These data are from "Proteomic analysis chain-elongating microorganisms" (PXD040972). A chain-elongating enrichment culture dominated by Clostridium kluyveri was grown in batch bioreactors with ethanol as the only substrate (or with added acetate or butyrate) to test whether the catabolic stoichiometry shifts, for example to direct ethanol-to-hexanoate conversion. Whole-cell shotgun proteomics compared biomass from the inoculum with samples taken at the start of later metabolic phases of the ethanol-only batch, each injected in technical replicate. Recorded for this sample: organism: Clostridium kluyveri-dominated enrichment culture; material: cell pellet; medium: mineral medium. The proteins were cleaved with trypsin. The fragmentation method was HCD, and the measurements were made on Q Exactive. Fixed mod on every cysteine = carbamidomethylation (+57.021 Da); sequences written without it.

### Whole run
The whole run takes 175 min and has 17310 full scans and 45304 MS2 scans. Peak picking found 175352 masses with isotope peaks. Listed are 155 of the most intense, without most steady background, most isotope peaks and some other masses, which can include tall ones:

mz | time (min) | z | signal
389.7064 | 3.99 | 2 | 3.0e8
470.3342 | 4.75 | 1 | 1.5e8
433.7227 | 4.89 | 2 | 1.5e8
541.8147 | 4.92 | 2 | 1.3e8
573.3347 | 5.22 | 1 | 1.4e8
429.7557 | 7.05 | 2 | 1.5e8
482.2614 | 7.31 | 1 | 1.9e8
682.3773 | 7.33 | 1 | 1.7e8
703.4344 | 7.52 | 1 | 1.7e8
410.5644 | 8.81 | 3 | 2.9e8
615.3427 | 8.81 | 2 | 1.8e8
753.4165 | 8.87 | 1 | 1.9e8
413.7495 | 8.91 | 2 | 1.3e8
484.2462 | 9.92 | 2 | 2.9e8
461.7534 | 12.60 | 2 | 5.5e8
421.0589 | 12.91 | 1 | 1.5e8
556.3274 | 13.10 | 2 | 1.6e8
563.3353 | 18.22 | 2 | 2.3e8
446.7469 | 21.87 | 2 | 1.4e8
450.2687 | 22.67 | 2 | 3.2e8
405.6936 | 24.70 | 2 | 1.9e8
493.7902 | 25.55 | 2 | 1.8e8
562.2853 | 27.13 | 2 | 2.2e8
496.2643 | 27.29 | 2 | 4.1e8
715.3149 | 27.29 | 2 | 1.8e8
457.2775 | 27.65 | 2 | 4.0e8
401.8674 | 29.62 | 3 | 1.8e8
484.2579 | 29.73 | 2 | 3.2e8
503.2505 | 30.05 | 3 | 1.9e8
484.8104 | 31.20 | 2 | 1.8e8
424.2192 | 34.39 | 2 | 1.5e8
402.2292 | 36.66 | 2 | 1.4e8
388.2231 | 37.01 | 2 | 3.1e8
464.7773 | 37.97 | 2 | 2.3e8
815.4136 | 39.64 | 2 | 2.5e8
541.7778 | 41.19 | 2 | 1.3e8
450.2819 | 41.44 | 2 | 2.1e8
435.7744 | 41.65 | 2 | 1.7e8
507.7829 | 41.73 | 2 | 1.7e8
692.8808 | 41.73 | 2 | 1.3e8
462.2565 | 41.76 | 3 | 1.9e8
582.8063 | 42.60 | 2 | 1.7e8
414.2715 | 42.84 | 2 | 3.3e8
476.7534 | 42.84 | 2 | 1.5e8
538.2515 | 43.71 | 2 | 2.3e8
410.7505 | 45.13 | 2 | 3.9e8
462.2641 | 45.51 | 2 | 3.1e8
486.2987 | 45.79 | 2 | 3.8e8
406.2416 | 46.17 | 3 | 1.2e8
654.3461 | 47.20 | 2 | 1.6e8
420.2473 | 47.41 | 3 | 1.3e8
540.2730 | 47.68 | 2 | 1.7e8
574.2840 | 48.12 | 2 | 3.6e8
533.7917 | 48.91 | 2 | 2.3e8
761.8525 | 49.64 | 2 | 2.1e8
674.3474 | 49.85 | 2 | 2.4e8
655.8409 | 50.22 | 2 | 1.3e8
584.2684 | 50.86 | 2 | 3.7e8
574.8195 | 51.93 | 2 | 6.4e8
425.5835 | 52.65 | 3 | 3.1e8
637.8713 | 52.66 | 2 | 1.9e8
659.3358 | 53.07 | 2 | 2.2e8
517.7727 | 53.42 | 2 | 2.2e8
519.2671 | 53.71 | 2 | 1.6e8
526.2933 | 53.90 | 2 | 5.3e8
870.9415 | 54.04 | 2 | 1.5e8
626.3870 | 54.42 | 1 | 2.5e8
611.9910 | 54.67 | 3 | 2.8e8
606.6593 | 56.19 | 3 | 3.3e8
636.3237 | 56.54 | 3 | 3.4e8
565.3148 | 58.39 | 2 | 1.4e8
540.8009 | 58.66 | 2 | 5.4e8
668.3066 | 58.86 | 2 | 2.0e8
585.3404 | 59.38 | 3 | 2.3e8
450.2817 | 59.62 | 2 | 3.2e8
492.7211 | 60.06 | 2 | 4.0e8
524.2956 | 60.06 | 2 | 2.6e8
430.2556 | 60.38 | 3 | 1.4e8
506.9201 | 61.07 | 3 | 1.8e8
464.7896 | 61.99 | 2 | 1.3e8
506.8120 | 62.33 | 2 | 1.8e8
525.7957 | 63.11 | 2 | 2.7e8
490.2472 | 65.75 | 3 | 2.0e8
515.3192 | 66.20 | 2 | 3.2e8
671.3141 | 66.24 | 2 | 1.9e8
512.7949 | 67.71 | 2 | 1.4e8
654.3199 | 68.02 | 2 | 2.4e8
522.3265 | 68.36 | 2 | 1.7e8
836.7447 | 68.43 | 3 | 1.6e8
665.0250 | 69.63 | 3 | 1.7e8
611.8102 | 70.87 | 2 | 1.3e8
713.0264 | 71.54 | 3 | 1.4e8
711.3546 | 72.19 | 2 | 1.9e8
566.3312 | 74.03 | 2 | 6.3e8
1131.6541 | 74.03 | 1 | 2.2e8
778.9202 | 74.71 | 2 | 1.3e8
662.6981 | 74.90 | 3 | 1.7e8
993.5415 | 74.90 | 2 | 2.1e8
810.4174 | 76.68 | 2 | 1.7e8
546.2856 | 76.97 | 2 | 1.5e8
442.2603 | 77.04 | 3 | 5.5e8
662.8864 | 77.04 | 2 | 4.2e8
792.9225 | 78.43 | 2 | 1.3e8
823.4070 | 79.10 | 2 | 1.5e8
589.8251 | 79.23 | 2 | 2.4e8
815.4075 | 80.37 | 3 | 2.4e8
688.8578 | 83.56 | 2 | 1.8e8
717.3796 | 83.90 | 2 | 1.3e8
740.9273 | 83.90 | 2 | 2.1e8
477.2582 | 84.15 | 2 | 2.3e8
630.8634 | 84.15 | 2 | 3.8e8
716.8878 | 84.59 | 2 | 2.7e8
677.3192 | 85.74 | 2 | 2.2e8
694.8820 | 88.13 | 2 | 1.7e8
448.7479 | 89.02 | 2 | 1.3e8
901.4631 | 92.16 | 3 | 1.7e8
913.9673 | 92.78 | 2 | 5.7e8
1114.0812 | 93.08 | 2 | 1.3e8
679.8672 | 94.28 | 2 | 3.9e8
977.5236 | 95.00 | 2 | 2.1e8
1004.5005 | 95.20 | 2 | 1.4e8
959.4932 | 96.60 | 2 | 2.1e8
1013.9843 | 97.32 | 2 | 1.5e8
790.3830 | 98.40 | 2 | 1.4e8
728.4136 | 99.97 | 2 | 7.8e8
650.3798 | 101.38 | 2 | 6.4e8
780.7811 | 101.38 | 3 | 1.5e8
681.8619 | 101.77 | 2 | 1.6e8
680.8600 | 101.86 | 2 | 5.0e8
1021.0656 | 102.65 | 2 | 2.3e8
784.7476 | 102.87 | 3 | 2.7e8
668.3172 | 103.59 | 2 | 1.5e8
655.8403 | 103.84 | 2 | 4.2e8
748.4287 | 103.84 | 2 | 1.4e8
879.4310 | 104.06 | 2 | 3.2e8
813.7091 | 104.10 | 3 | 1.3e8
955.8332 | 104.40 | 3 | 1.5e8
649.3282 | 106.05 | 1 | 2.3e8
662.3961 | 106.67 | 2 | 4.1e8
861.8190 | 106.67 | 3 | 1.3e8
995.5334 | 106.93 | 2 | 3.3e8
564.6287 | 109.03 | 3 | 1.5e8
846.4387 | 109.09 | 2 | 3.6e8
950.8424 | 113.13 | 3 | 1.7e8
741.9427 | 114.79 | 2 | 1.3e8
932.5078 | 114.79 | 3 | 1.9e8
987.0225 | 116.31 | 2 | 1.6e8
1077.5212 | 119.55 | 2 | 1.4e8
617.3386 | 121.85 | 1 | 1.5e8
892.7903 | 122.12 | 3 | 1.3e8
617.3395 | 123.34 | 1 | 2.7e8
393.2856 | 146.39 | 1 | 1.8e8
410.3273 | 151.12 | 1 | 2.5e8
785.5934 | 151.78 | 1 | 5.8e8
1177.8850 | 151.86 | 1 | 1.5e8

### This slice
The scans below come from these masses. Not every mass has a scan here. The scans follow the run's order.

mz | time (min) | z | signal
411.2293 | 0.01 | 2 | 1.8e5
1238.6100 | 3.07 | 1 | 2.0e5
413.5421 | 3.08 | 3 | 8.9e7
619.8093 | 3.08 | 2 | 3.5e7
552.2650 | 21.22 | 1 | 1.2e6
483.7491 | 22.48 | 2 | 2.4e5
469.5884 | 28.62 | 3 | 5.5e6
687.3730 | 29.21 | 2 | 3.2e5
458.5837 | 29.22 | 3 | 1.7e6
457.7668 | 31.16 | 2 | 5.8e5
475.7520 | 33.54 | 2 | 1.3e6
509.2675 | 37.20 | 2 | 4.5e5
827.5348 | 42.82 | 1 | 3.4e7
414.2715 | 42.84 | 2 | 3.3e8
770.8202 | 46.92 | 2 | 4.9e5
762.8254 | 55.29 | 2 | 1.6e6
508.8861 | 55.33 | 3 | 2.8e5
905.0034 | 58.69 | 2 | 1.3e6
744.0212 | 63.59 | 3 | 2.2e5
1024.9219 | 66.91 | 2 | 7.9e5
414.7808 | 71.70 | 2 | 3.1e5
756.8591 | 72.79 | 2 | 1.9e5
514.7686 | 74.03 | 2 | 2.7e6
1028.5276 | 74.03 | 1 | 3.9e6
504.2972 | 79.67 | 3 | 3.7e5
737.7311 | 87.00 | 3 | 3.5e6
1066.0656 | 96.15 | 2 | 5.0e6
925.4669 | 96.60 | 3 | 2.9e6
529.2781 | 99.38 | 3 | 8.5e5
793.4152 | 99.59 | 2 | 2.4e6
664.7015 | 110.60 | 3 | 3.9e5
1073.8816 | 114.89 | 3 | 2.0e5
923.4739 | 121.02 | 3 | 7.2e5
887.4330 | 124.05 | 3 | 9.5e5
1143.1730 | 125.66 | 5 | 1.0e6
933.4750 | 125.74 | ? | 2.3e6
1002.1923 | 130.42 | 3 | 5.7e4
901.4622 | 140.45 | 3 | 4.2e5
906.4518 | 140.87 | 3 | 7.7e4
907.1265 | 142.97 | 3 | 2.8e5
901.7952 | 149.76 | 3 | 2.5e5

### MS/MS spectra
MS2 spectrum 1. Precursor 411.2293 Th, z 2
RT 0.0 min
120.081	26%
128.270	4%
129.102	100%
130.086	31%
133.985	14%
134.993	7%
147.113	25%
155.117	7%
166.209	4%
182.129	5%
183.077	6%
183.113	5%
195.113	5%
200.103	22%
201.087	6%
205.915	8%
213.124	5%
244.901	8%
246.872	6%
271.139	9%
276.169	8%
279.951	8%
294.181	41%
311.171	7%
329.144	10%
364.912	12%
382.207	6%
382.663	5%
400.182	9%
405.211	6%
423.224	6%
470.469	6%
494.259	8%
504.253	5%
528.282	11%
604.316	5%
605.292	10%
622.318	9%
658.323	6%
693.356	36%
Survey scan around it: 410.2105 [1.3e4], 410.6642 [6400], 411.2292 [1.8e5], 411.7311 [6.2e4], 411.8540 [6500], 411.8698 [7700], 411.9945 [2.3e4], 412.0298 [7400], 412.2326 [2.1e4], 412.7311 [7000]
Interpreted peaks: 147.113 is y1 | 294.181 is y2 | 423.224 is y3 | 494.259 is y4 | 622.318 is y5 | 693.356 is y6 | 528.282 is b5 | 129.102 is y1-H2O | 130.086 is y1-NH3 | 276.169 is y2-H2O | 405.211 is y3-H2O | 605.292 is y5-NH3 | 182.129 is b2-H2O | 183.113 is b2-NH3 | 311.171 is b3-NH3 | 382.207 is b4-NH3 | 658.323 is b6-NH3 | 183.077 is internal-AE-H2O | 200.103 is internal-AQ | 201.087 is internal-AE | 271.139 is internal-AQA | 329.144 is internal-QAE | 400.182 is internal-AQAE | 120.081 is F immonium
Best candidate: KAQAEFK
P(correct): 99%

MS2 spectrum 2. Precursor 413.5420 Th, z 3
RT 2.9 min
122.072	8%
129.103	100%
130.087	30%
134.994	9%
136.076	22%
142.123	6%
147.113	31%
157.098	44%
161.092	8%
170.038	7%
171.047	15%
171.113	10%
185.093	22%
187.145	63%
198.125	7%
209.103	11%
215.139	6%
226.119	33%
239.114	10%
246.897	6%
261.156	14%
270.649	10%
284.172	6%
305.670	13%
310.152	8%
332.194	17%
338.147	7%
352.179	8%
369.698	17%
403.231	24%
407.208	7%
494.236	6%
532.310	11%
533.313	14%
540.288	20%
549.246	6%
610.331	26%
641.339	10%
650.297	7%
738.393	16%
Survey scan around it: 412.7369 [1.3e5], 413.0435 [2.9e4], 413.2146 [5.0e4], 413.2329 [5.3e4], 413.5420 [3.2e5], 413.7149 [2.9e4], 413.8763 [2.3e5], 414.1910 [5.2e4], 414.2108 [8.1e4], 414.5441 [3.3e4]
Interpreted peaks: 147.113 is y1 | 261.156 is y2 | 332.194 is y3 | 403.231 is y4 | 540.288 is y5 | 270.649 is y5²⁺ | 641.339 is y6 | 738.393 is y7 | 369.698 is y7²⁺ | 352.179 is y10³⁺ | 185.093 is b2 | 129.103 is y1-H2O | 130.087 is y1-NH3 | 157.098 is a2 | 310.152 is internal-THA | 407.208 is internal-PTHA
Best candidate: SPQTSPTHAANK
P(correct): 99%

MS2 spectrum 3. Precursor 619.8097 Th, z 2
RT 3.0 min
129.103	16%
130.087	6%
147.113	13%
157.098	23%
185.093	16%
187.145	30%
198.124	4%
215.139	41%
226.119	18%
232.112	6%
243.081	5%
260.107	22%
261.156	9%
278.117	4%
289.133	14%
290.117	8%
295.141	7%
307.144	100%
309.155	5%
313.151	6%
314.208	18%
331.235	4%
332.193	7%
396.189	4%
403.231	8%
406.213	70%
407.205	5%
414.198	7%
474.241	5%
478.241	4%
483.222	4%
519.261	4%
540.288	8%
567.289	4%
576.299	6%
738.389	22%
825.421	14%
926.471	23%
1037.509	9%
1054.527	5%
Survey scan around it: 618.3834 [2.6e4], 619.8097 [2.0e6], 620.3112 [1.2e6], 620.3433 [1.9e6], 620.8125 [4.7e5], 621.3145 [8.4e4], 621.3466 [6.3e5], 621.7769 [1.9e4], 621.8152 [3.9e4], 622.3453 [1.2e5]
The same neutral mass as scan 2, at another charge and at about the same time. Recurring here: scan 2's b2, y1, y2, y3, y4, y5 and y7.
Interpreted peaks: 147.113 is y1 | 261.156 is y2 | 332.193 is y3 | 403.231 is y4 | 540.288 is y5 | 738.389 is y7 | 825.421 is y8 | 926.471 is y9 | 1054.527 is y10 | 576.299 is y11²⁺ | 185.093 is b2 | 313.151 is b3 | 414.198 is b4 | 129.103 is y1-H2O | 130.087 is y1-NH3 | 1037.509 is y10-NH3 | 567.289 is y11-H2O²⁺ | 295.141 is b3-H2O | 396.189 is b4-H2O | 483.222 is b5-H2O | 157.098 is a2 | 407.205 is internal-PTHA | 478.241 is internal-PTHAA
Best candidate: SPQTSPTHAANK
P(correct): 99%

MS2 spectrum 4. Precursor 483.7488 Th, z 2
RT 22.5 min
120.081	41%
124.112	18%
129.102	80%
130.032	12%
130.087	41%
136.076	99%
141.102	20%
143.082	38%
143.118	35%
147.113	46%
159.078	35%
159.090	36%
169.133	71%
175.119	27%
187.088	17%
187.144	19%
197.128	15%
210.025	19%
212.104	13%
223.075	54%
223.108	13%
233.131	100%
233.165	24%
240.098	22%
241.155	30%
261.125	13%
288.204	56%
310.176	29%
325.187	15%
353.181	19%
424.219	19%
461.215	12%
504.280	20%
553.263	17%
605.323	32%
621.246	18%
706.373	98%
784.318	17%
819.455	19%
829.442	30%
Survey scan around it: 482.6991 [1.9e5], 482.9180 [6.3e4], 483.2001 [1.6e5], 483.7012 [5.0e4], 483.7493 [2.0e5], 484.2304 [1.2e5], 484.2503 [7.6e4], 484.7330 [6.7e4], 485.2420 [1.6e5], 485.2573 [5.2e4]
Interpreted peaks: 175.119 is y1 | 288.204 is y2 | 504.280 is y4 | 605.323 is y5 | 706.373 is y6 | 819.455 is y7 | 261.125 is b2 | 197.128 is b2-CH4SO | 233.131 is a2
Best candidate: M[+15.9949]ITTSEIR
P(correct): 99%

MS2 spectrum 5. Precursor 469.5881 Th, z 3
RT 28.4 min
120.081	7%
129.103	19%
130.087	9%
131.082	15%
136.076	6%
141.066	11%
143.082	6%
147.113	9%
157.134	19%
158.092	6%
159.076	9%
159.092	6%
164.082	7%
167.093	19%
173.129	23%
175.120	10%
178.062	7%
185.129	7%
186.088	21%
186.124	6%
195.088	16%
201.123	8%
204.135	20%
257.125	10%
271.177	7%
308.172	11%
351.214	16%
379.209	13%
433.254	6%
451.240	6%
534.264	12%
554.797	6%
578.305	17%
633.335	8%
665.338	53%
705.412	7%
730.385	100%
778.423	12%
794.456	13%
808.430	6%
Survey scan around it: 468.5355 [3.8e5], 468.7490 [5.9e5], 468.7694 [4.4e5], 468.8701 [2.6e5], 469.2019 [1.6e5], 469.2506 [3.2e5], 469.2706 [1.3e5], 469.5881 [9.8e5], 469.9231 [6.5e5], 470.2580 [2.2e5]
Interpreted peaks: 175.120 is y1 | 633.335 is y5 | 554.797 is y9²⁺ | 186.088 is b3 | 308.172 is y5-H2O²⁺ | 158.092 is a3 | 136.076 is Y immonium
Best candidate: GAGLIQAYSRTNR
P(correct): 65%
Also possible: something else 35%

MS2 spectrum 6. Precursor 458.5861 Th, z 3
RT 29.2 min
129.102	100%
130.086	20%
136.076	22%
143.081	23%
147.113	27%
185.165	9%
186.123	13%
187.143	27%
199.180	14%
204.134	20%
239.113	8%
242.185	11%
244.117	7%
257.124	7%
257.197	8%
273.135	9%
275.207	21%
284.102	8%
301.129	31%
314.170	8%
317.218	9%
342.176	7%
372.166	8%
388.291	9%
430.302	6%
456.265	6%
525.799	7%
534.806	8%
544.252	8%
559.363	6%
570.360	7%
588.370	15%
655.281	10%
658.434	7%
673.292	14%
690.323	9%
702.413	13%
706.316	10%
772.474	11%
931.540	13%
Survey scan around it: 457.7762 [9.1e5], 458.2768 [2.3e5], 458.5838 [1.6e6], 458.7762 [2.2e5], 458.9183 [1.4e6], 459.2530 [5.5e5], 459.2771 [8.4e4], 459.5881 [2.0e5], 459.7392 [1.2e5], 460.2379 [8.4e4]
Interpreted peaks: 147.113 is y1 | 275.207 is y2 | 388.291 is y3 | 588.370 is y5 | 931.540 is y8 | 534.806 is y9²⁺ | 143.081 is b2 | 544.252 is b5 | 673.292 is b6 | 129.102 is y1-H2O | 130.086 is y1-NH3 | 257.197 is y2-H2O | 570.360 is y5-H2O | 525.799 is y9-H2O²⁺ | 655.281 is b6-H2O | 314.170 is internal-IEA | 372.166 is internal-AYH | 136.076 is Y immonium
Best candidate: AAYHTEIEALKK
P(correct): 99%

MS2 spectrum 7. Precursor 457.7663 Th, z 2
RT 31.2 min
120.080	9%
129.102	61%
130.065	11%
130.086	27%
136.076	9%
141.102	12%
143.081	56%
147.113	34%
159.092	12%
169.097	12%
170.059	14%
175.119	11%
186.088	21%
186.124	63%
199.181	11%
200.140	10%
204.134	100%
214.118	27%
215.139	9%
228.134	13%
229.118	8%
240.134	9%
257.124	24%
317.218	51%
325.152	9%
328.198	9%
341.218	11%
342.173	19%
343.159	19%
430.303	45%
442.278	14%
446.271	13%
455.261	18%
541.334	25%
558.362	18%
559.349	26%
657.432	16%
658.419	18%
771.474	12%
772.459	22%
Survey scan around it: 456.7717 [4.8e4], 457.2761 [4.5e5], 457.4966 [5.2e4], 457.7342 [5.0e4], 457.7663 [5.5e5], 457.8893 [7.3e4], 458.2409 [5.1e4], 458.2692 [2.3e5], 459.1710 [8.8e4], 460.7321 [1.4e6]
Interpreted peaks: 147.113 is y1 | 204.134 is y2 | 317.218 is y3 | 430.303 is y4 | 558.362 is y5 | 657.432 is y6 | 772.459 is y7 | 143.081 is b2 | 129.102 is y1-H2O | 130.086 is y1-NH3 | 186.124 is y2-H2O | 541.334 is y5-NH3 | 200.140 is internal-VQ-CO | 228.134 is internal-VQ | 341.218 is internal-VQL | 343.159 is internal-N[+0.9840]VQ
Best candidate: AAN[+0.9840]VQLIGK
P(correct): 55%
Also possible: AANVQ[+0.9840]LIGK 30%; AANVQLIGK picked at isotope +1 10%

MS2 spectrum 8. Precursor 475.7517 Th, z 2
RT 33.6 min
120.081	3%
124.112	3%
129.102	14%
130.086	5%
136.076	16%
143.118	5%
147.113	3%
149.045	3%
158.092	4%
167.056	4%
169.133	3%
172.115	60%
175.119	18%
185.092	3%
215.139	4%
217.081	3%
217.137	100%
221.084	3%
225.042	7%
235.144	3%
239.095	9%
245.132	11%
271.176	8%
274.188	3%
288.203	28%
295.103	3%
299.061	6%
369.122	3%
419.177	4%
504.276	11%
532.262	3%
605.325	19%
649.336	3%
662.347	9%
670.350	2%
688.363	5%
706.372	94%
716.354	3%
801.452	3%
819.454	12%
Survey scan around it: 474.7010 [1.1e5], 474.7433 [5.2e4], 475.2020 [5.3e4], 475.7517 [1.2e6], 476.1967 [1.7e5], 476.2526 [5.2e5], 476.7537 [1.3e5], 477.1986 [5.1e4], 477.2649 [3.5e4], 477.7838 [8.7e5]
Against scan 4, the neutral mass is about 15.99 Da lighter. Shared peaks include that scan's y1, y2, y4, y5, y6 and y7. Shifted by that mass: scan 4's b2 to 245.132.
Interpreted peaks: 175.119 is y1 | 288.203 is y2 | 504.276 is y4 | 605.325 is y5 | 706.372 is y6 | 819.454 is y7 | 245.132 is b2 | 158.092 is y1-NH3 | 271.176 is y2-NH3 | 688.363 is y6-H2O | 801.452 is y7-H2O | 217.137 is a2 | 215.139 is internal-IT | 217.081 is internal-SE | 419.177 is internal-TTSE
Best candidate: MITTSEIR
P(correct): 99%

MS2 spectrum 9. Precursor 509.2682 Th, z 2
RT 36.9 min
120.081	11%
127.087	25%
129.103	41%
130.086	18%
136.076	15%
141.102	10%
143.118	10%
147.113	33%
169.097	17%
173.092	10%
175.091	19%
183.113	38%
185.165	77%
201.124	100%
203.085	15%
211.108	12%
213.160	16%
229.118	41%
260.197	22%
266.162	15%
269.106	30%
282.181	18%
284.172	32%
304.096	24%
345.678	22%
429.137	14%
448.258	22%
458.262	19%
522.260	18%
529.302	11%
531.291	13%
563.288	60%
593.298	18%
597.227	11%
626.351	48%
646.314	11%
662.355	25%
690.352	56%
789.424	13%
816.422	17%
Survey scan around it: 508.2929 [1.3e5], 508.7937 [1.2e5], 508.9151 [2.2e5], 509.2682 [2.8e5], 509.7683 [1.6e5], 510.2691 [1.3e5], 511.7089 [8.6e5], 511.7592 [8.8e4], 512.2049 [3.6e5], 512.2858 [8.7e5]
Interpreted peaks: 147.113 is y1 | 522.260 is y4 | 593.298 is y5 | 690.352 is y6 | 345.678 is y6²⁺ | 789.424 is y7 | 229.118 is b2 | 129.103 is y1-H2O | 130.086 is y1-NH3 | 458.262 is y4-CH4SO | 529.302 is y5-CH4SO | 626.351 is y6-CH4SO | 211.108 is b2-H2O | 201.124 is a2 | 282.181 is internal-PAL
Best candidate: EVVPALM[+15.9949]DK
P(correct): 99%

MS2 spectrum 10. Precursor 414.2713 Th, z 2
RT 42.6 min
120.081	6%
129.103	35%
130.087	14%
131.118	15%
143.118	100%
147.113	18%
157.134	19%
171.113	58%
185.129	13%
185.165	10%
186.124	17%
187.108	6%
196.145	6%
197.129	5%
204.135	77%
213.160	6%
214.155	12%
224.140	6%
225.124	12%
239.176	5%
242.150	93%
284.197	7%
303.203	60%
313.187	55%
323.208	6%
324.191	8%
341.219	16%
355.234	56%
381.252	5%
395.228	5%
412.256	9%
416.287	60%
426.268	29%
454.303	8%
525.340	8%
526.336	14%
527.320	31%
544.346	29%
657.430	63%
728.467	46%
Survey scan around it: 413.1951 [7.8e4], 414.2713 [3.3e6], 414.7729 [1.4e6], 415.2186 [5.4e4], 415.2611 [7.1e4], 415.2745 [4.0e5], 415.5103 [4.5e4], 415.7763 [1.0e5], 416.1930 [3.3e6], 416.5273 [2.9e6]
Interpreted peaks: 147.113 is y1 | 204.135 is y2 | 303.203 is y3 | 416.287 is y4 | 544.346 is y5 | 657.430 is y6 | 728.467 is y7 | 171.113 is b2 | 284.197 is b3 | 412.256 is b4 | 525.340 is b5 | 129.103 is y1-H2O | 130.087 is y1-NH3 | 186.124 is y2-H2O | 187.108 is y2-NH3 | 527.320 is y5-NH3 | 395.228 is b4-NH3 | 143.118 is a2 | 157.134 is internal-AL-CO | 185.129 is internal-AL | 185.165 is internal-LV-CO | 213.160 is internal-LV | 214.155 is internal-LQ-CO | 242.150 is internal-LQ | 313.187 is internal-ALQ | 341.219 is internal-QLV | 355.234 is internal-LQL | 426.268 is internal-ALQL | 454.303 is internal-LQLV
Best candidate: VALQLVGK
P(correct): 99%

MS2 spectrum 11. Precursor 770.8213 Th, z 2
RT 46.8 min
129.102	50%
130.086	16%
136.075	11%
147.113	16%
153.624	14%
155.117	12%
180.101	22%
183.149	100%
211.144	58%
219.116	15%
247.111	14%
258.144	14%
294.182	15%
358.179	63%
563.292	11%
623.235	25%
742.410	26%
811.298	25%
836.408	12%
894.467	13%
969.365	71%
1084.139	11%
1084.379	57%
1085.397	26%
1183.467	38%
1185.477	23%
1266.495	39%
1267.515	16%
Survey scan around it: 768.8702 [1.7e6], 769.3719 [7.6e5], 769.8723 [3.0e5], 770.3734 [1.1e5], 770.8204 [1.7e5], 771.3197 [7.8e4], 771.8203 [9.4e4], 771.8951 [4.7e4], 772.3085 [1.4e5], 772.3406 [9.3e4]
Interpreted peaks: 623.235 is y5 | 811.298 is y7 | 969.365 is y9 | 1084.379 is y10 | 1183.467 is y11 | 211.144 is b2 | 358.179 is b3 | 1266.495 is y12-CH4SO | 294.182 is b3-CH4SO | 183.149 is a2 | 219.116 is internal-M[+15.9949]V-CO | 247.111 is internal-M[+15.9949]V
Best candidate: PIM[+15.9949]VDGTGMCGACR
P(correct): 90%

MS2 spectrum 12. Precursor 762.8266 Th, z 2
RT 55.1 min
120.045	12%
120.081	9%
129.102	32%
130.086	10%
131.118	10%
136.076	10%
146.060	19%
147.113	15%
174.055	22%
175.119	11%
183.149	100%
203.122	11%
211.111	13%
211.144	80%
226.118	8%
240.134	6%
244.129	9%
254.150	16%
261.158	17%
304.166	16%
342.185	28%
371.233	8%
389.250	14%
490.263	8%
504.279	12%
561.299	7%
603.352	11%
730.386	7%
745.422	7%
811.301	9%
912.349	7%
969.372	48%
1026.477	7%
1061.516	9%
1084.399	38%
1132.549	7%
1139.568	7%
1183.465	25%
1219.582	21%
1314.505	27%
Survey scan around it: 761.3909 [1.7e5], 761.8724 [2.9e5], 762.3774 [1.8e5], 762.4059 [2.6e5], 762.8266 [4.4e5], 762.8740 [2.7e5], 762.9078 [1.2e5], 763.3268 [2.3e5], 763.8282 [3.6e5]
Relative to scan 11, the neutral mass is about 15.99 Da lighter. The peaks in common include scan 11's b2, y7, y9, y10 and y11. Moved by the same mass: that scan's b3 to 342.185.
Interpreted peaks: 175.119 is y1 | 811.301 is y7 | 912.349 is y8 | 969.372 is y9 | 1084.399 is y10 | 1183.465 is y11 | 1314.505 is y12 | 211.144 is b2 | 342.185 is b3 | 183.149 is a2
Best candidate: PIMVDGTGMCGACR
P(correct): 99%

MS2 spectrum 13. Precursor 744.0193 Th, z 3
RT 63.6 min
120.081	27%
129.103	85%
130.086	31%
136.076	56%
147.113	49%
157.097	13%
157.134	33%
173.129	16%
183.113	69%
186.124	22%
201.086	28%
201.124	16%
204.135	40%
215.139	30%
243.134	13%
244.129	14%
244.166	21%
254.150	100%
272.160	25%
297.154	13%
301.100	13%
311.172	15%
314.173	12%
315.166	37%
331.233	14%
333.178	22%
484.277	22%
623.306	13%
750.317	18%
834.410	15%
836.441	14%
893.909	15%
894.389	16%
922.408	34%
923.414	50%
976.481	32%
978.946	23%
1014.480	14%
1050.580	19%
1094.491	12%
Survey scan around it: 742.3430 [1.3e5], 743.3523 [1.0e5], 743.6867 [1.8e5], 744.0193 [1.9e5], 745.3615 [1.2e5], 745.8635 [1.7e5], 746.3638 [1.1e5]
Interpreted peaks: 147.113 is y1 | 204.135 is y2 | 333.178 is y3 | 750.317 is y7 | 893.909 is y16²⁺ | 922.408 is y17²⁺ | 978.946 is y18²⁺ | 1014.480 is y19²⁺ | 201.124 is b2 | 272.160 is b3 | 129.103 is y1-H2O | 130.086 is y1-NH3 | 186.124 is y2-H2O | 315.166 is y3-H2O | 183.113 is b2-H2O | 254.150 is b3-H2O | 173.129 is a2 | 244.166 is a3 | 157.097 is internal-VG | 136.076 is Y immonium
Best candidate: LSAIGYGEYRPVGDNSTDEGK picked at isotope +2
P(correct): 90%

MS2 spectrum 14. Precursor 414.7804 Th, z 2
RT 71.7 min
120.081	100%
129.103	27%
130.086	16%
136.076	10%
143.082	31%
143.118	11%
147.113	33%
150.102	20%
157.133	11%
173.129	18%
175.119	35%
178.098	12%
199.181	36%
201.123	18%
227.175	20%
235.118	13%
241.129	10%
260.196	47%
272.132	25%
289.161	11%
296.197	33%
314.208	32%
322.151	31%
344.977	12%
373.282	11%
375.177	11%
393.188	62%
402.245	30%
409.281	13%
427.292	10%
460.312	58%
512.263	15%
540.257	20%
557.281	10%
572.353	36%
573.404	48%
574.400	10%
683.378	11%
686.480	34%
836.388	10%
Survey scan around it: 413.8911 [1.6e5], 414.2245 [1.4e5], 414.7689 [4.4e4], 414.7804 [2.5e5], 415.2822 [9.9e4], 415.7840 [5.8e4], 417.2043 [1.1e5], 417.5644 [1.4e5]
Interpreted peaks: 147.113 is y1 | 260.196 is y2 | 373.282 is y3 | 460.312 is y4 | 573.404 is y5 | 686.480 is y6 | 143.082 is b2 | 129.103 is y1-H2O | 130.086 is y1-NH3 | 296.197 is internal-LIS-H2O | 314.208 is internal-LIS | 427.292 is internal-LISI
Best candidate: AALISILK
P(correct): 99%

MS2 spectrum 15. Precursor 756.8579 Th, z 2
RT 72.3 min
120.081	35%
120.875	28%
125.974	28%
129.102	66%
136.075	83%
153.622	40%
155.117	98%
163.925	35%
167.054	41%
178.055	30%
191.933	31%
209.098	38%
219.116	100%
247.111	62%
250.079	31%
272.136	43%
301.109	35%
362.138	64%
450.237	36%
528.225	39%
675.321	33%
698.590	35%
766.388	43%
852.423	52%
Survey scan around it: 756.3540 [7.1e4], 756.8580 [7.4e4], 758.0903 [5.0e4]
Interpreted peaks: 450.237 is y4 | 852.423 is y8 | 247.111 is b2 | 362.138 is b3 | 129.102 is y1-H2O | 219.116 is a2
Best candidate: M[+15.9949]VDLNASSVETAMK picked at isotope +1
P(correct): 80%
Also possible: something else 20%

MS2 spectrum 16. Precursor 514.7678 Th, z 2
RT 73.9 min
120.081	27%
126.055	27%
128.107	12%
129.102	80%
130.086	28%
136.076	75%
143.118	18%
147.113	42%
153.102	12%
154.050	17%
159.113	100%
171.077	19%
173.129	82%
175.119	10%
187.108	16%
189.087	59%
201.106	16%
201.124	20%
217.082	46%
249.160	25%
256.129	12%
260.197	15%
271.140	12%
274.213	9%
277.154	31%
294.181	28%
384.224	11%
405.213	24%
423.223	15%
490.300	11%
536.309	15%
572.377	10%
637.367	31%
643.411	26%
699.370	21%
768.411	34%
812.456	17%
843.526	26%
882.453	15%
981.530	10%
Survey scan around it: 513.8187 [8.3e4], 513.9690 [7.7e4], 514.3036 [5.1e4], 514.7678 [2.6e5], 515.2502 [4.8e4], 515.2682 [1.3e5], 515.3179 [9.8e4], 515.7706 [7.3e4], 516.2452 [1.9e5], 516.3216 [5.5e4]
Interpreted peaks: 147.113 is y1 | 294.181 is y2 | 423.223 is y3 | 536.309 is y4 | 699.370 is y5 | 812.456 is y6 | 217.082 is b2 | 129.102 is y1-H2O | 130.086 is y1-NH3 | 277.154 is y2-NH3 | 405.213 is y3-H2O | 189.087 is a2 | 120.081 is F immonium | 136.076 is Y immonium
Best candidate: SELYIEFK
P(correct): 99%

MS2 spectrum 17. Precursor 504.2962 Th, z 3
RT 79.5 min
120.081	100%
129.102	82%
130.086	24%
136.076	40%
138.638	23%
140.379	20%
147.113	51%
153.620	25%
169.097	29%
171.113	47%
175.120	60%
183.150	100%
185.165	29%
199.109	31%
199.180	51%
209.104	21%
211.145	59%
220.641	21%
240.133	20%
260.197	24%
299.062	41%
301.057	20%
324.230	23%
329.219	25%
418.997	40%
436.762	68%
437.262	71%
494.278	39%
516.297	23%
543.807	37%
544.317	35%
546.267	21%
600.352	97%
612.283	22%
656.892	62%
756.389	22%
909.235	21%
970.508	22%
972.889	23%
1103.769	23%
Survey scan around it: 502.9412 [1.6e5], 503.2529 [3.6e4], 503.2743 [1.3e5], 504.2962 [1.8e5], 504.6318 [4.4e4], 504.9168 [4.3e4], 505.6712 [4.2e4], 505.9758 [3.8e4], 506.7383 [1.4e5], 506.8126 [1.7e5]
Interpreted peaks: 175.120 is y1 | 516.297 is y4 | 436.762 is y7²⁺ | 494.278 is y8²⁺ | 543.807 is y9²⁺ | 600.352 is y10²⁺ | 656.892 is y11²⁺ | 199.109 is b2 | 171.113 is a2 | 324.230 is internal-PII | 437.262 is y7²⁺ isotope
Best candidate: TPIIVN[+0.9840]SIRPLMR
P(correct): 98%

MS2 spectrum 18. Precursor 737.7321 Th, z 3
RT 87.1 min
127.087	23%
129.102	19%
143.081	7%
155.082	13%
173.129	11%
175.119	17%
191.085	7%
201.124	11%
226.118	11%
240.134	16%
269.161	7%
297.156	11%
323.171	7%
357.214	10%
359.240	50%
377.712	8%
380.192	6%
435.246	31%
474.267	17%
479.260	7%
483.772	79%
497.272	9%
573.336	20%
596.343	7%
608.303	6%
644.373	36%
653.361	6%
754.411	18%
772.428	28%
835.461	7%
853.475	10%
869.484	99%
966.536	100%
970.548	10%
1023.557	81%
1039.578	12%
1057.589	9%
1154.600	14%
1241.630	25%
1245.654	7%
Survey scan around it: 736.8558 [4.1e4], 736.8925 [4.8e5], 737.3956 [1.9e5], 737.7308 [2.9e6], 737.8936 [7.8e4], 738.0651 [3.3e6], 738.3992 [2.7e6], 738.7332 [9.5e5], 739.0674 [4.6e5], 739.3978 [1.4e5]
Interpreted peaks: 175.119 is y1 | 359.240 is y3 | 474.267 is y4 | 573.336 is y5 | 644.373 is y6 | 869.484 is y8 | 435.246 is y8²⁺ | 966.536 is y9 | 483.772 is y9²⁺ | 1023.557 is y10 | 1154.600 is y11 | 1241.630 is y12 | 357.214 is b3 | 772.428 is b8 | 970.548 is b10 | 1057.589 is b11 | 1245.654 is b13 | 240.134 is b2-H2O | 653.361 is b7-H2O | 754.411 is b8-H2O | 377.712 is b8-H2O²⁺ | 853.475 is b9-H2O | 1039.578 is b11-H2O | 127.087 is internal-GP-CO | 155.082 is internal-GP | 173.129 is internal-TV-CO | 201.124 is internal-TV | 226.118 is internal-PQ | 297.156 is internal-PQA | 323.171 is internal-PPQ | 380.192 is internal-GPPQ | 608.303 is internal-PPQAVD
Best candidate: EKVGGTVTVVSMGPPQAVDALR
P(correct): 99%

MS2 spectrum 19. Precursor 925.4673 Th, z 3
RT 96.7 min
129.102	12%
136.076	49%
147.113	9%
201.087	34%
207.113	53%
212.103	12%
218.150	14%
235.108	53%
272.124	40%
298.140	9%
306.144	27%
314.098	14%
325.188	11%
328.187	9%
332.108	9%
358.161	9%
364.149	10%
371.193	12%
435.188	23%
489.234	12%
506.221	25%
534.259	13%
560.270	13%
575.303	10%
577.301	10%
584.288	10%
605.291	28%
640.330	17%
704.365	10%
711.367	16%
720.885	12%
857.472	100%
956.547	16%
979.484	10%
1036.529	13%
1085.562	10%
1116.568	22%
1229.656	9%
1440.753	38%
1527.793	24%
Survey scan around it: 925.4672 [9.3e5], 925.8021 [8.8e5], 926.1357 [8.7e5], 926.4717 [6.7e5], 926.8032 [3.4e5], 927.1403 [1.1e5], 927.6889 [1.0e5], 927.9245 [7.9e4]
Interpreted peaks: 147.113 is y1 | 218.150 is y2 | 575.303 is y5 | 857.472 is y8 | 956.547 is y9 | 1116.568 is y10 | 1229.656 is y11 | 1440.753 is y13 | 720.885 is y13²⁺ | 1527.793 is y14 | 979.484 is y18²⁺ | 1085.562 is y20²⁺ | 235.108 is b2 | 306.144 is b3 | 435.188 is b4 | 506.221 is b5 | 605.291 is b6 | 704.365 is b7 | 129.102 is y1-H2O | 207.113 is a2 | 577.301 is a6 | 201.087 is internal-AE | 212.103 is internal-PN | 272.124 is internal-AEA | 314.098 is internal-DES-H2O | 325.188 is internal-PNL | 328.187 is internal-VLD | 332.108 is internal-DES | 358.161 is internal-LDE | 364.149 is internal-YAE | 371.193 is internal-AEAV | 584.288 is internal-PNLCV | 640.330 is internal-PGKEEV | 136.076 is Y immonium
Best candidate: AYAEAVVLDESVSPNLCVPGKEEVAK
P(correct): 99%

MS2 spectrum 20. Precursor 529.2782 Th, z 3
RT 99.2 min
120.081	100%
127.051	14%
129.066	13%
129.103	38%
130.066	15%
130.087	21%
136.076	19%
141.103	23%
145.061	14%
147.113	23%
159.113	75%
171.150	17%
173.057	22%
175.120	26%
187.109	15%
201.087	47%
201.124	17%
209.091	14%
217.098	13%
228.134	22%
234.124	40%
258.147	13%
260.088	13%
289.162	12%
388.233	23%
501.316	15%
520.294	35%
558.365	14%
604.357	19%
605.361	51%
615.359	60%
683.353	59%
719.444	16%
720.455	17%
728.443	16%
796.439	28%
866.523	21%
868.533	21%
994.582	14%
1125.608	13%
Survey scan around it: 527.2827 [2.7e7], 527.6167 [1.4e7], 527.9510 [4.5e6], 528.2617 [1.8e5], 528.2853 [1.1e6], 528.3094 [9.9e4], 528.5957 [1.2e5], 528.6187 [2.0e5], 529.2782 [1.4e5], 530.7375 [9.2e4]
Interpreted peaks: 175.120 is y1 | 289.162 is y2 | 388.233 is y3 | 501.316 is y4 | 615.359 is y5 | 728.443 is y6 | 187.109 is b2 | 258.147 is b3 | 159.113 is a2
Best candidate: SVAEAEAEAINLVNR
P(correct): 99%

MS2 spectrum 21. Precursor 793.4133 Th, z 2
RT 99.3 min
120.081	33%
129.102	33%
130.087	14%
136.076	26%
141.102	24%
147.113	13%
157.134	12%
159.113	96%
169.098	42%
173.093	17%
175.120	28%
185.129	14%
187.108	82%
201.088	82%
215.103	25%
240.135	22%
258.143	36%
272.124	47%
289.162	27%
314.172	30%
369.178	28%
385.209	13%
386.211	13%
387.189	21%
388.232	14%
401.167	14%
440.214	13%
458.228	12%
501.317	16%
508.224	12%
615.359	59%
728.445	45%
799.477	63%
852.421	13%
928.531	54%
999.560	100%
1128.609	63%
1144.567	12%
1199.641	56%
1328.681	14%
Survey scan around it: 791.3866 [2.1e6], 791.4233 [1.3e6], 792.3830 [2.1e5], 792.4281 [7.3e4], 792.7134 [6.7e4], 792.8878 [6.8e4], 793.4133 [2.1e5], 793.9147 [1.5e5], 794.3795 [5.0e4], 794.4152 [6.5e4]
The same neutral mass as scan 20, at another charge and at about the same time. Recurring here: scan 20's b2, b3, y1, y2, y3, y4, y5 and y6.
Interpreted peaks: 175.120 is y1 | 289.162 is y2 | 388.232 is y3 | 501.317 is y4 | 615.359 is y5 | 728.445 is y6 | 799.477 is y7 | 928.531 is y8 | 999.560 is y9 | 1128.609 is y10 | 1199.641 is y11 | 1328.681 is y12 | 187.108 is b2 | 258.143 is b3 | 387.189 is b4 | 458.228 is b5 | 169.098 is b2-H2O | 240.135 is b3-H2O | 369.178 is b4-H2O | 440.214 is b5-H2O | 159.113 is a2 | 157.134 is internal-AI-CO | 173.093 is internal-AE-CO | 185.129 is internal-AI | 201.088 is internal-AE | 272.124 is internal-AEA | 314.172 is internal-EAI | 385.209 is internal-AEAI | 401.167 is internal-AEAE
Best candidate: SVAEAEAEAINLVNR
P(correct): 99%

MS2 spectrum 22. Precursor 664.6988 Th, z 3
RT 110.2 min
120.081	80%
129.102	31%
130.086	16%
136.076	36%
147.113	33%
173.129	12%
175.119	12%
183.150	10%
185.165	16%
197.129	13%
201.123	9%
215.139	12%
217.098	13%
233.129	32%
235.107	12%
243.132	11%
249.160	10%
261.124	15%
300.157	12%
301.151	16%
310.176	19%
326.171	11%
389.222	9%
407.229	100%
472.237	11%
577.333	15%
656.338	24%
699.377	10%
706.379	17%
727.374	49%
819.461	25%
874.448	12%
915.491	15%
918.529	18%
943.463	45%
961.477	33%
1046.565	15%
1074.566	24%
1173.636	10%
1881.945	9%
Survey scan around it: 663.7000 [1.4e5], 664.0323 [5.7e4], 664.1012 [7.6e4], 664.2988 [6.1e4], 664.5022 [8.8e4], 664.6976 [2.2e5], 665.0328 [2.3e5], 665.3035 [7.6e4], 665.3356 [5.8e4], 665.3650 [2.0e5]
Interpreted peaks: 147.113 is y1 | 310.176 is y2 | 407.229 is y3 | 577.333 is y5 | 706.379 is y6 | 819.461 is y7 | 918.529 is y8 | 300.157 is b5²⁺ | 656.338 is b6 | 727.374 is b7 | 874.448 is b8 | 961.477 is b9 | 1074.566 is b10 | 1173.636 is b11 | 129.102 is y1-H2O | 130.086 is y1-NH3 | 389.222 is y3-H2O | 943.463 is b9-H2O | 472.237 is b9-H2O²⁺ | 699.377 is b13-H2O²⁺ | 1046.565 is a10 | 173.129 is internal-SI-CO | 201.123 is internal-SI | 215.139 is internal-LE-CO | 217.098 is internal-FS-H2O | 233.129 is internal-PY-CO | 235.107 is internal-FS | 243.132 is internal-LE | 261.124 is internal-PY | 120.081 is F immonium | 136.076 is Y immonium
Best candidate: RLEEAGAFSIVLEGIPYK
P(correct): 99%

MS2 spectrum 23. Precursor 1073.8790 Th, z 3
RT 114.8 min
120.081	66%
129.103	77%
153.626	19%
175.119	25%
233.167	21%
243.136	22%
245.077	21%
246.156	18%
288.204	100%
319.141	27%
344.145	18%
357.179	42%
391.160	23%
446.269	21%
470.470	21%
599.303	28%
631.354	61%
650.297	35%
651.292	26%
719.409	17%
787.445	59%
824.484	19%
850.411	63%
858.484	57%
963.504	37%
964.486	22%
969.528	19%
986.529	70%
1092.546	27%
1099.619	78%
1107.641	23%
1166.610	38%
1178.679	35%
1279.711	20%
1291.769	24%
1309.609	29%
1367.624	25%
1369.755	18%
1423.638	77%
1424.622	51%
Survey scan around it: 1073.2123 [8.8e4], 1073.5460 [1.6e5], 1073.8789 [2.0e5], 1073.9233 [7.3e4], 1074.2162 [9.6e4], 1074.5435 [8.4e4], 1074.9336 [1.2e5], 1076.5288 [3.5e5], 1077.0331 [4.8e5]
Interpreted peaks: 175.119 is y1 | 288.204 is y2 | 650.297 is y5 | 850.411 is y7 | 963.504 is y8 | 1092.546 is y9 | 1309.609 is y11 | 1423.638 is y13 | 243.136 is b2 | 357.179 is b3 | 599.303 is b5 | 1107.641 is b10 | 1178.679 is b11 | 1291.769 is b12 | 120.081 is F immonium
Best candidate: LENLEKPVIAAIN[+0.9840]GFALGGGCELSLSCDIR picked at isotope +2
P(correct): 85%
Also possible: something else 15%

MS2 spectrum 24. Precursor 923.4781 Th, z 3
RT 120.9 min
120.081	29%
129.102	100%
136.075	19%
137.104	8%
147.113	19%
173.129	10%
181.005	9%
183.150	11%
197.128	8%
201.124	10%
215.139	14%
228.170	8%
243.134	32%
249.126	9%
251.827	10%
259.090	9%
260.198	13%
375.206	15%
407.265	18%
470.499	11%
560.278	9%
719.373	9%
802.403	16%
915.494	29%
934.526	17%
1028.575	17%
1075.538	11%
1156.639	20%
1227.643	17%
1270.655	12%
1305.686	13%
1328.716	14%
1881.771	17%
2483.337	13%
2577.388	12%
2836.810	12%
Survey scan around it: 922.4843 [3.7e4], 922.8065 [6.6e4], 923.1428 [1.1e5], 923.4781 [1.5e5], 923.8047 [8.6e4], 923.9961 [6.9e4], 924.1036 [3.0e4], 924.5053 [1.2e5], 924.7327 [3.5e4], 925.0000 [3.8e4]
Interpreted peaks: 147.113 is y1 | 260.198 is y2 | 407.265 is y3 | 934.526 is y8 | 1305.686 is y11 | 228.170 is b2 | 1075.538 is b11 | 129.102 is y1-H2O | 120.081 is F immonium
Best candidate: KVTFADVAGADEEKEELAEIVDFLK picked at isotope +2
P(correct): 90%

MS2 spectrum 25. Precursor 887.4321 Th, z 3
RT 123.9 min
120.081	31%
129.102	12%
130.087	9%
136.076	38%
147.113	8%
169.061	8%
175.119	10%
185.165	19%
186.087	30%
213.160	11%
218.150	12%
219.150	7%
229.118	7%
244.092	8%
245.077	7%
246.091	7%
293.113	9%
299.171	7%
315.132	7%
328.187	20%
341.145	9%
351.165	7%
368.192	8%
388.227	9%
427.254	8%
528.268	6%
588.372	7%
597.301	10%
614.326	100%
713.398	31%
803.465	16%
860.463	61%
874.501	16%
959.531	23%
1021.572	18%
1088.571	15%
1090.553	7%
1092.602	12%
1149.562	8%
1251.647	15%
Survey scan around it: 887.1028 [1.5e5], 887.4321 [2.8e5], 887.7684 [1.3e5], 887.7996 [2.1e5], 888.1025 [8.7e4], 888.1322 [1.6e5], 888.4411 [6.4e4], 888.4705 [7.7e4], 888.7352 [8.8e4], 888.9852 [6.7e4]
Interpreted peaks: 175.119 is y1 | 388.227 is y3 | 614.326 is y5 | 713.398 is y6 | 860.463 is y7 | 959.531 is y8 | 1088.571 is y9 | 1251.647 is y10 | 213.160 is b2 | 328.187 is b3 | 427.254 is b4 | 1149.562 is b10 | 597.301 is y5-NH3 | 185.165 is a2 | 229.118 is internal-EV | 244.092 is internal-EN | 246.091 is internal-MN | 293.113 is internal-YE | 341.145 is internal-PEN | 120.081 is F immonium | 136.076 is Y immonium
Best candidate: LVDVYNSLMNMQYEVFVPENVR picked at isotope +1
P(correct): 85%
Also possible: LVDVYNSLMNMQ[+0.9840]YEVFVPENVR 5%

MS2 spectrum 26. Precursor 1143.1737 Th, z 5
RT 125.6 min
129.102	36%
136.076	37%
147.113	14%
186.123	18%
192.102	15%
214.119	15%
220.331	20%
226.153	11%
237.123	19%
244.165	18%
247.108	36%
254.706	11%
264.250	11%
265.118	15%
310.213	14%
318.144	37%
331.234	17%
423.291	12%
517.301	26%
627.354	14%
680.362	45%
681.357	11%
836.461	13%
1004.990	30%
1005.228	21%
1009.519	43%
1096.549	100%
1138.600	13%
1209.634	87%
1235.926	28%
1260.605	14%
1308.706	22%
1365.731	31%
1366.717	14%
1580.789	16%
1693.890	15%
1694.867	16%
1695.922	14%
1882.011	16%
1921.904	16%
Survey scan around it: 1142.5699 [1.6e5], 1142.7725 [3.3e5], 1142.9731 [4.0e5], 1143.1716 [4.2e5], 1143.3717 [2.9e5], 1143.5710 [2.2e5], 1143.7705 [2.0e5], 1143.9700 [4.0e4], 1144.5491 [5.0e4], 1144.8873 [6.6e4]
Interpreted peaks: no assignments
Best candidate: none found

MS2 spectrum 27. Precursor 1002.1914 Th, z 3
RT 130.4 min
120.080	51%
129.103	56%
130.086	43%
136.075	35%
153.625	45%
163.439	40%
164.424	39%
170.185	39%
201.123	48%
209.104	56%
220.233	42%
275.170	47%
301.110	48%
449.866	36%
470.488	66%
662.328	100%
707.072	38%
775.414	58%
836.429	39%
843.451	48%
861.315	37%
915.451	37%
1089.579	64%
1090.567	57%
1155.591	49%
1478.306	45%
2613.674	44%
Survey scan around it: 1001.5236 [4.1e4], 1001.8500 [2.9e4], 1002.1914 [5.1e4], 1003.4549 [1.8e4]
Interpreted peaks: 275.170 is y2 | 662.328 is y6 | 775.414 is y7 | 1089.579 is y10 | 1155.591 is b10 | 129.103 is y1-H2O | 130.086 is y1-NH3 | 201.123 is a2
Best candidate: LDELKEALNEIGIAGM[+15.9949]TVTNVLGCGIQK picked at isotope +2
P(correct): 60%
Also possible: something else 40%

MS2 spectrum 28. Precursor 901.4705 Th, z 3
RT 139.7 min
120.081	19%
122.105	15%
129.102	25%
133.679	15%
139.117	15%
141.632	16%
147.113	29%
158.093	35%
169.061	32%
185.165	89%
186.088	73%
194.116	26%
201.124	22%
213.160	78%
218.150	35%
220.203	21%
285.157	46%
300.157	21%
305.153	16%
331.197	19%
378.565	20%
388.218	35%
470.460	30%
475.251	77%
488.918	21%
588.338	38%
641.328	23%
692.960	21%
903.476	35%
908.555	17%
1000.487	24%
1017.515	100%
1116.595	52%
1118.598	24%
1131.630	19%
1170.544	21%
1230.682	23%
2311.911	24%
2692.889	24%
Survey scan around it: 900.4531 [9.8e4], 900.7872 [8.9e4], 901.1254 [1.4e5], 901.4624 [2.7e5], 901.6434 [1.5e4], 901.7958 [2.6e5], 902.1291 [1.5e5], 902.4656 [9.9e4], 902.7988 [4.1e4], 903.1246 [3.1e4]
Interpreted peaks: 147.113 is y1 | 331.197 is y3 | 388.218 is y4 | 475.251 is y5 | 588.338 is y6 | 903.476 is y9 | 1017.515 is y10 | 1116.595 is y11 | 186.088 is b2 | 285.157 is b3 | 641.328 is b7 | 129.102 is y1-H2O | 1000.487 is y10-NH3 | 169.061 is b2-NH3 | 158.093 is a2 | 185.165 is internal-LV-CO | 201.124 is internal-SL | 213.160 is internal-LV | 300.157 is internal-AVE
Best candidate: NAVEAGVNVSLETGMLVNSEVISGPSK picked at isotope +1
P(correct): 85%
Also possible: something else 15%

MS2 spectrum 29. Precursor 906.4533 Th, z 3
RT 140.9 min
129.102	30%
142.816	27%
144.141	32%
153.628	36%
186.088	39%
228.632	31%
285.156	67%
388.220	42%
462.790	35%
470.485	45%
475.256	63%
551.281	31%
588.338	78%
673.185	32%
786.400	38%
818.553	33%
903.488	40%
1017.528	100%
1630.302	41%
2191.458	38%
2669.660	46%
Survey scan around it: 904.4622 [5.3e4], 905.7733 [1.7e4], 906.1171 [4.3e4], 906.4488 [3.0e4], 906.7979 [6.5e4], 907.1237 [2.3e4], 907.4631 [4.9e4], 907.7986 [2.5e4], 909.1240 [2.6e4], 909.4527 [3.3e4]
Interpreted peaks: 388.220 is y4 | 475.256 is y5 | 588.338 is y6 | 903.488 is y9 | 1017.528 is y10 | 186.088 is b2 | 285.156 is b3 | 129.102 is y1-H2O
Best candidate: NAVEAGVNVSLETGM[+15.9949]LVNSEVISGPSK
P(correct): 90%

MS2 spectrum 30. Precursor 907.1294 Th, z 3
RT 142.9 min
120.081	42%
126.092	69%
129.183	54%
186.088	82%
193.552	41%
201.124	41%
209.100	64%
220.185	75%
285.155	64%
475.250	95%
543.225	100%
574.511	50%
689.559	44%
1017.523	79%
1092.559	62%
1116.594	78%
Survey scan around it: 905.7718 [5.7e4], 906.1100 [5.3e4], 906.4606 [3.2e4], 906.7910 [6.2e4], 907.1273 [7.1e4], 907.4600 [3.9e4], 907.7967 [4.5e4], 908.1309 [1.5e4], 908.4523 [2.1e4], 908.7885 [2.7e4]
Interpreted peaks: 475.250 is y5 | 1017.523 is y10 | 1116.594 is y11 | 186.088 is b2 | 285.155 is b3
Best candidate: NAVEAGVNVSLETGM[+15.9949]LVNSEVISGPSK picked at isotope +2
P(correct): 60%
Also possible: something else 40%

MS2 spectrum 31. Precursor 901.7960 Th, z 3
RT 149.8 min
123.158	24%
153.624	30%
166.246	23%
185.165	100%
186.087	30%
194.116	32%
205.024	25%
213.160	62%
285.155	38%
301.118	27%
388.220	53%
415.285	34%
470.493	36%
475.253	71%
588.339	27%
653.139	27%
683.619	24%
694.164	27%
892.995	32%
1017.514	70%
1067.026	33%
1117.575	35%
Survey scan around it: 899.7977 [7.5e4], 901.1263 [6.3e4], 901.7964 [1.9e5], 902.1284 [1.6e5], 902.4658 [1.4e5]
Interpreted peaks: 388.220 is y4 | 475.253 is y5 | 588.339 is y6 | 1017.514 is y10 | 186.087 is b2 | 285.155 is b3
Best candidate: NAVEAGVNVSLETGMLVNSEVISGPSK picked at isotope +2
P(correct): 55%
Also possible: something else 45%

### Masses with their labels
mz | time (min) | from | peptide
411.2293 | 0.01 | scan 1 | KAQAEFK
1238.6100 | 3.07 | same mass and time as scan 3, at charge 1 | SPQTSPTHAANK
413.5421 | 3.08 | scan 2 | SPQTSPTHAANK
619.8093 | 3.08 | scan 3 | SPQTSPTHAANK
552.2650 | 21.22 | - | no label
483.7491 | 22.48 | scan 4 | M[+15.9949]ITTSEIR
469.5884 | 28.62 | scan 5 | GAGLIQAYSRTNR (uncertain)
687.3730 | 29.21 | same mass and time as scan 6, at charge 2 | AAYHTEIEALKK
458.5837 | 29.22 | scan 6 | AAYHTEIEALKK
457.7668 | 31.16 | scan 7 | AAN[+0.9840]VQLIGK (modification uncertain)
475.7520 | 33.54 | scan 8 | MITTSEIR
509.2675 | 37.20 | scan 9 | EVVPALM[+15.9949]DK
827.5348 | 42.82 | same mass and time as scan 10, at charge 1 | VALQLVGK
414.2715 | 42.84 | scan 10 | VALQLVGK
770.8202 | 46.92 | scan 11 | PIM[+15.9949]VDGTGMCGACR
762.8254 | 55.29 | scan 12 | PIMVDGTGMCGACR
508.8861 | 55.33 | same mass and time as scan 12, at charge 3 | PIMVDGTGMCGACR
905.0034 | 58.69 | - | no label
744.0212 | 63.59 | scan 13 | LSAIGYGEYRPVGDNSTDEGK picked at isotope +2
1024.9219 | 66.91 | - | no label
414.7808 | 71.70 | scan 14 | AALISILK
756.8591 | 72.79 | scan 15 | M[+15.9949]VDLNASSVETAMK picked at isotope +1 (uncertain)
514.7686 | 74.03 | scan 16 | SELYIEFK
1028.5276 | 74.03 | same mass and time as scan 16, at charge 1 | SELYIEFK
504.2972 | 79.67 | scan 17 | TPIIVN[+0.9840]SIRPLMR
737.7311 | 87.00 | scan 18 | EKVGGTVTVVSMGPPQAVDALR
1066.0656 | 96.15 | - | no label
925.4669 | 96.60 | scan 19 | AYAEAVVLDESVSPNLCVPGKEEVAK
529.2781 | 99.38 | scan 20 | SVAEAEAEAINLVNR
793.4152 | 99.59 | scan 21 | SVAEAEAEAINLVNR
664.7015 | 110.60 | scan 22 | RLEEAGAFSIVLEGIPYK
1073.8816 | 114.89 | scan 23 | LENLEKPVIAAIN[+0.9840]GFALGGGCELSLSCDIR picked at isotope +2
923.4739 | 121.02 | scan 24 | KVTFADVAGADEEKEELAEIVDFLK picked at isotope +2
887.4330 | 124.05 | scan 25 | LVDVYNSLMNMQYEVFVPENVR picked at isotope +1
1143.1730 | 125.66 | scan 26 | no label
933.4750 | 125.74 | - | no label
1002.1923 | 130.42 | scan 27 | LDELKEALNEIGIAGM[+15.9949]TVTNVLGCGIQK picked at isotope +2 (uncertain)
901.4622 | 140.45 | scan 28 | NAVEAGVNVSLETGMLVNSEVISGPSK picked at isotope +1
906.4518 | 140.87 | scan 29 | NAVEAGVNVSLETGM[+15.9949]LVNSEVISGPSK
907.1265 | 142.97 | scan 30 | NAVEAGVNVSLETGM[+15.9949]LVNSEVISGPSK picked at isotope +2 (uncertain)
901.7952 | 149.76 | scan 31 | NAVEAGVNVSLETGMLVNSEVISGPSK picked at isotope +2 (uncertain)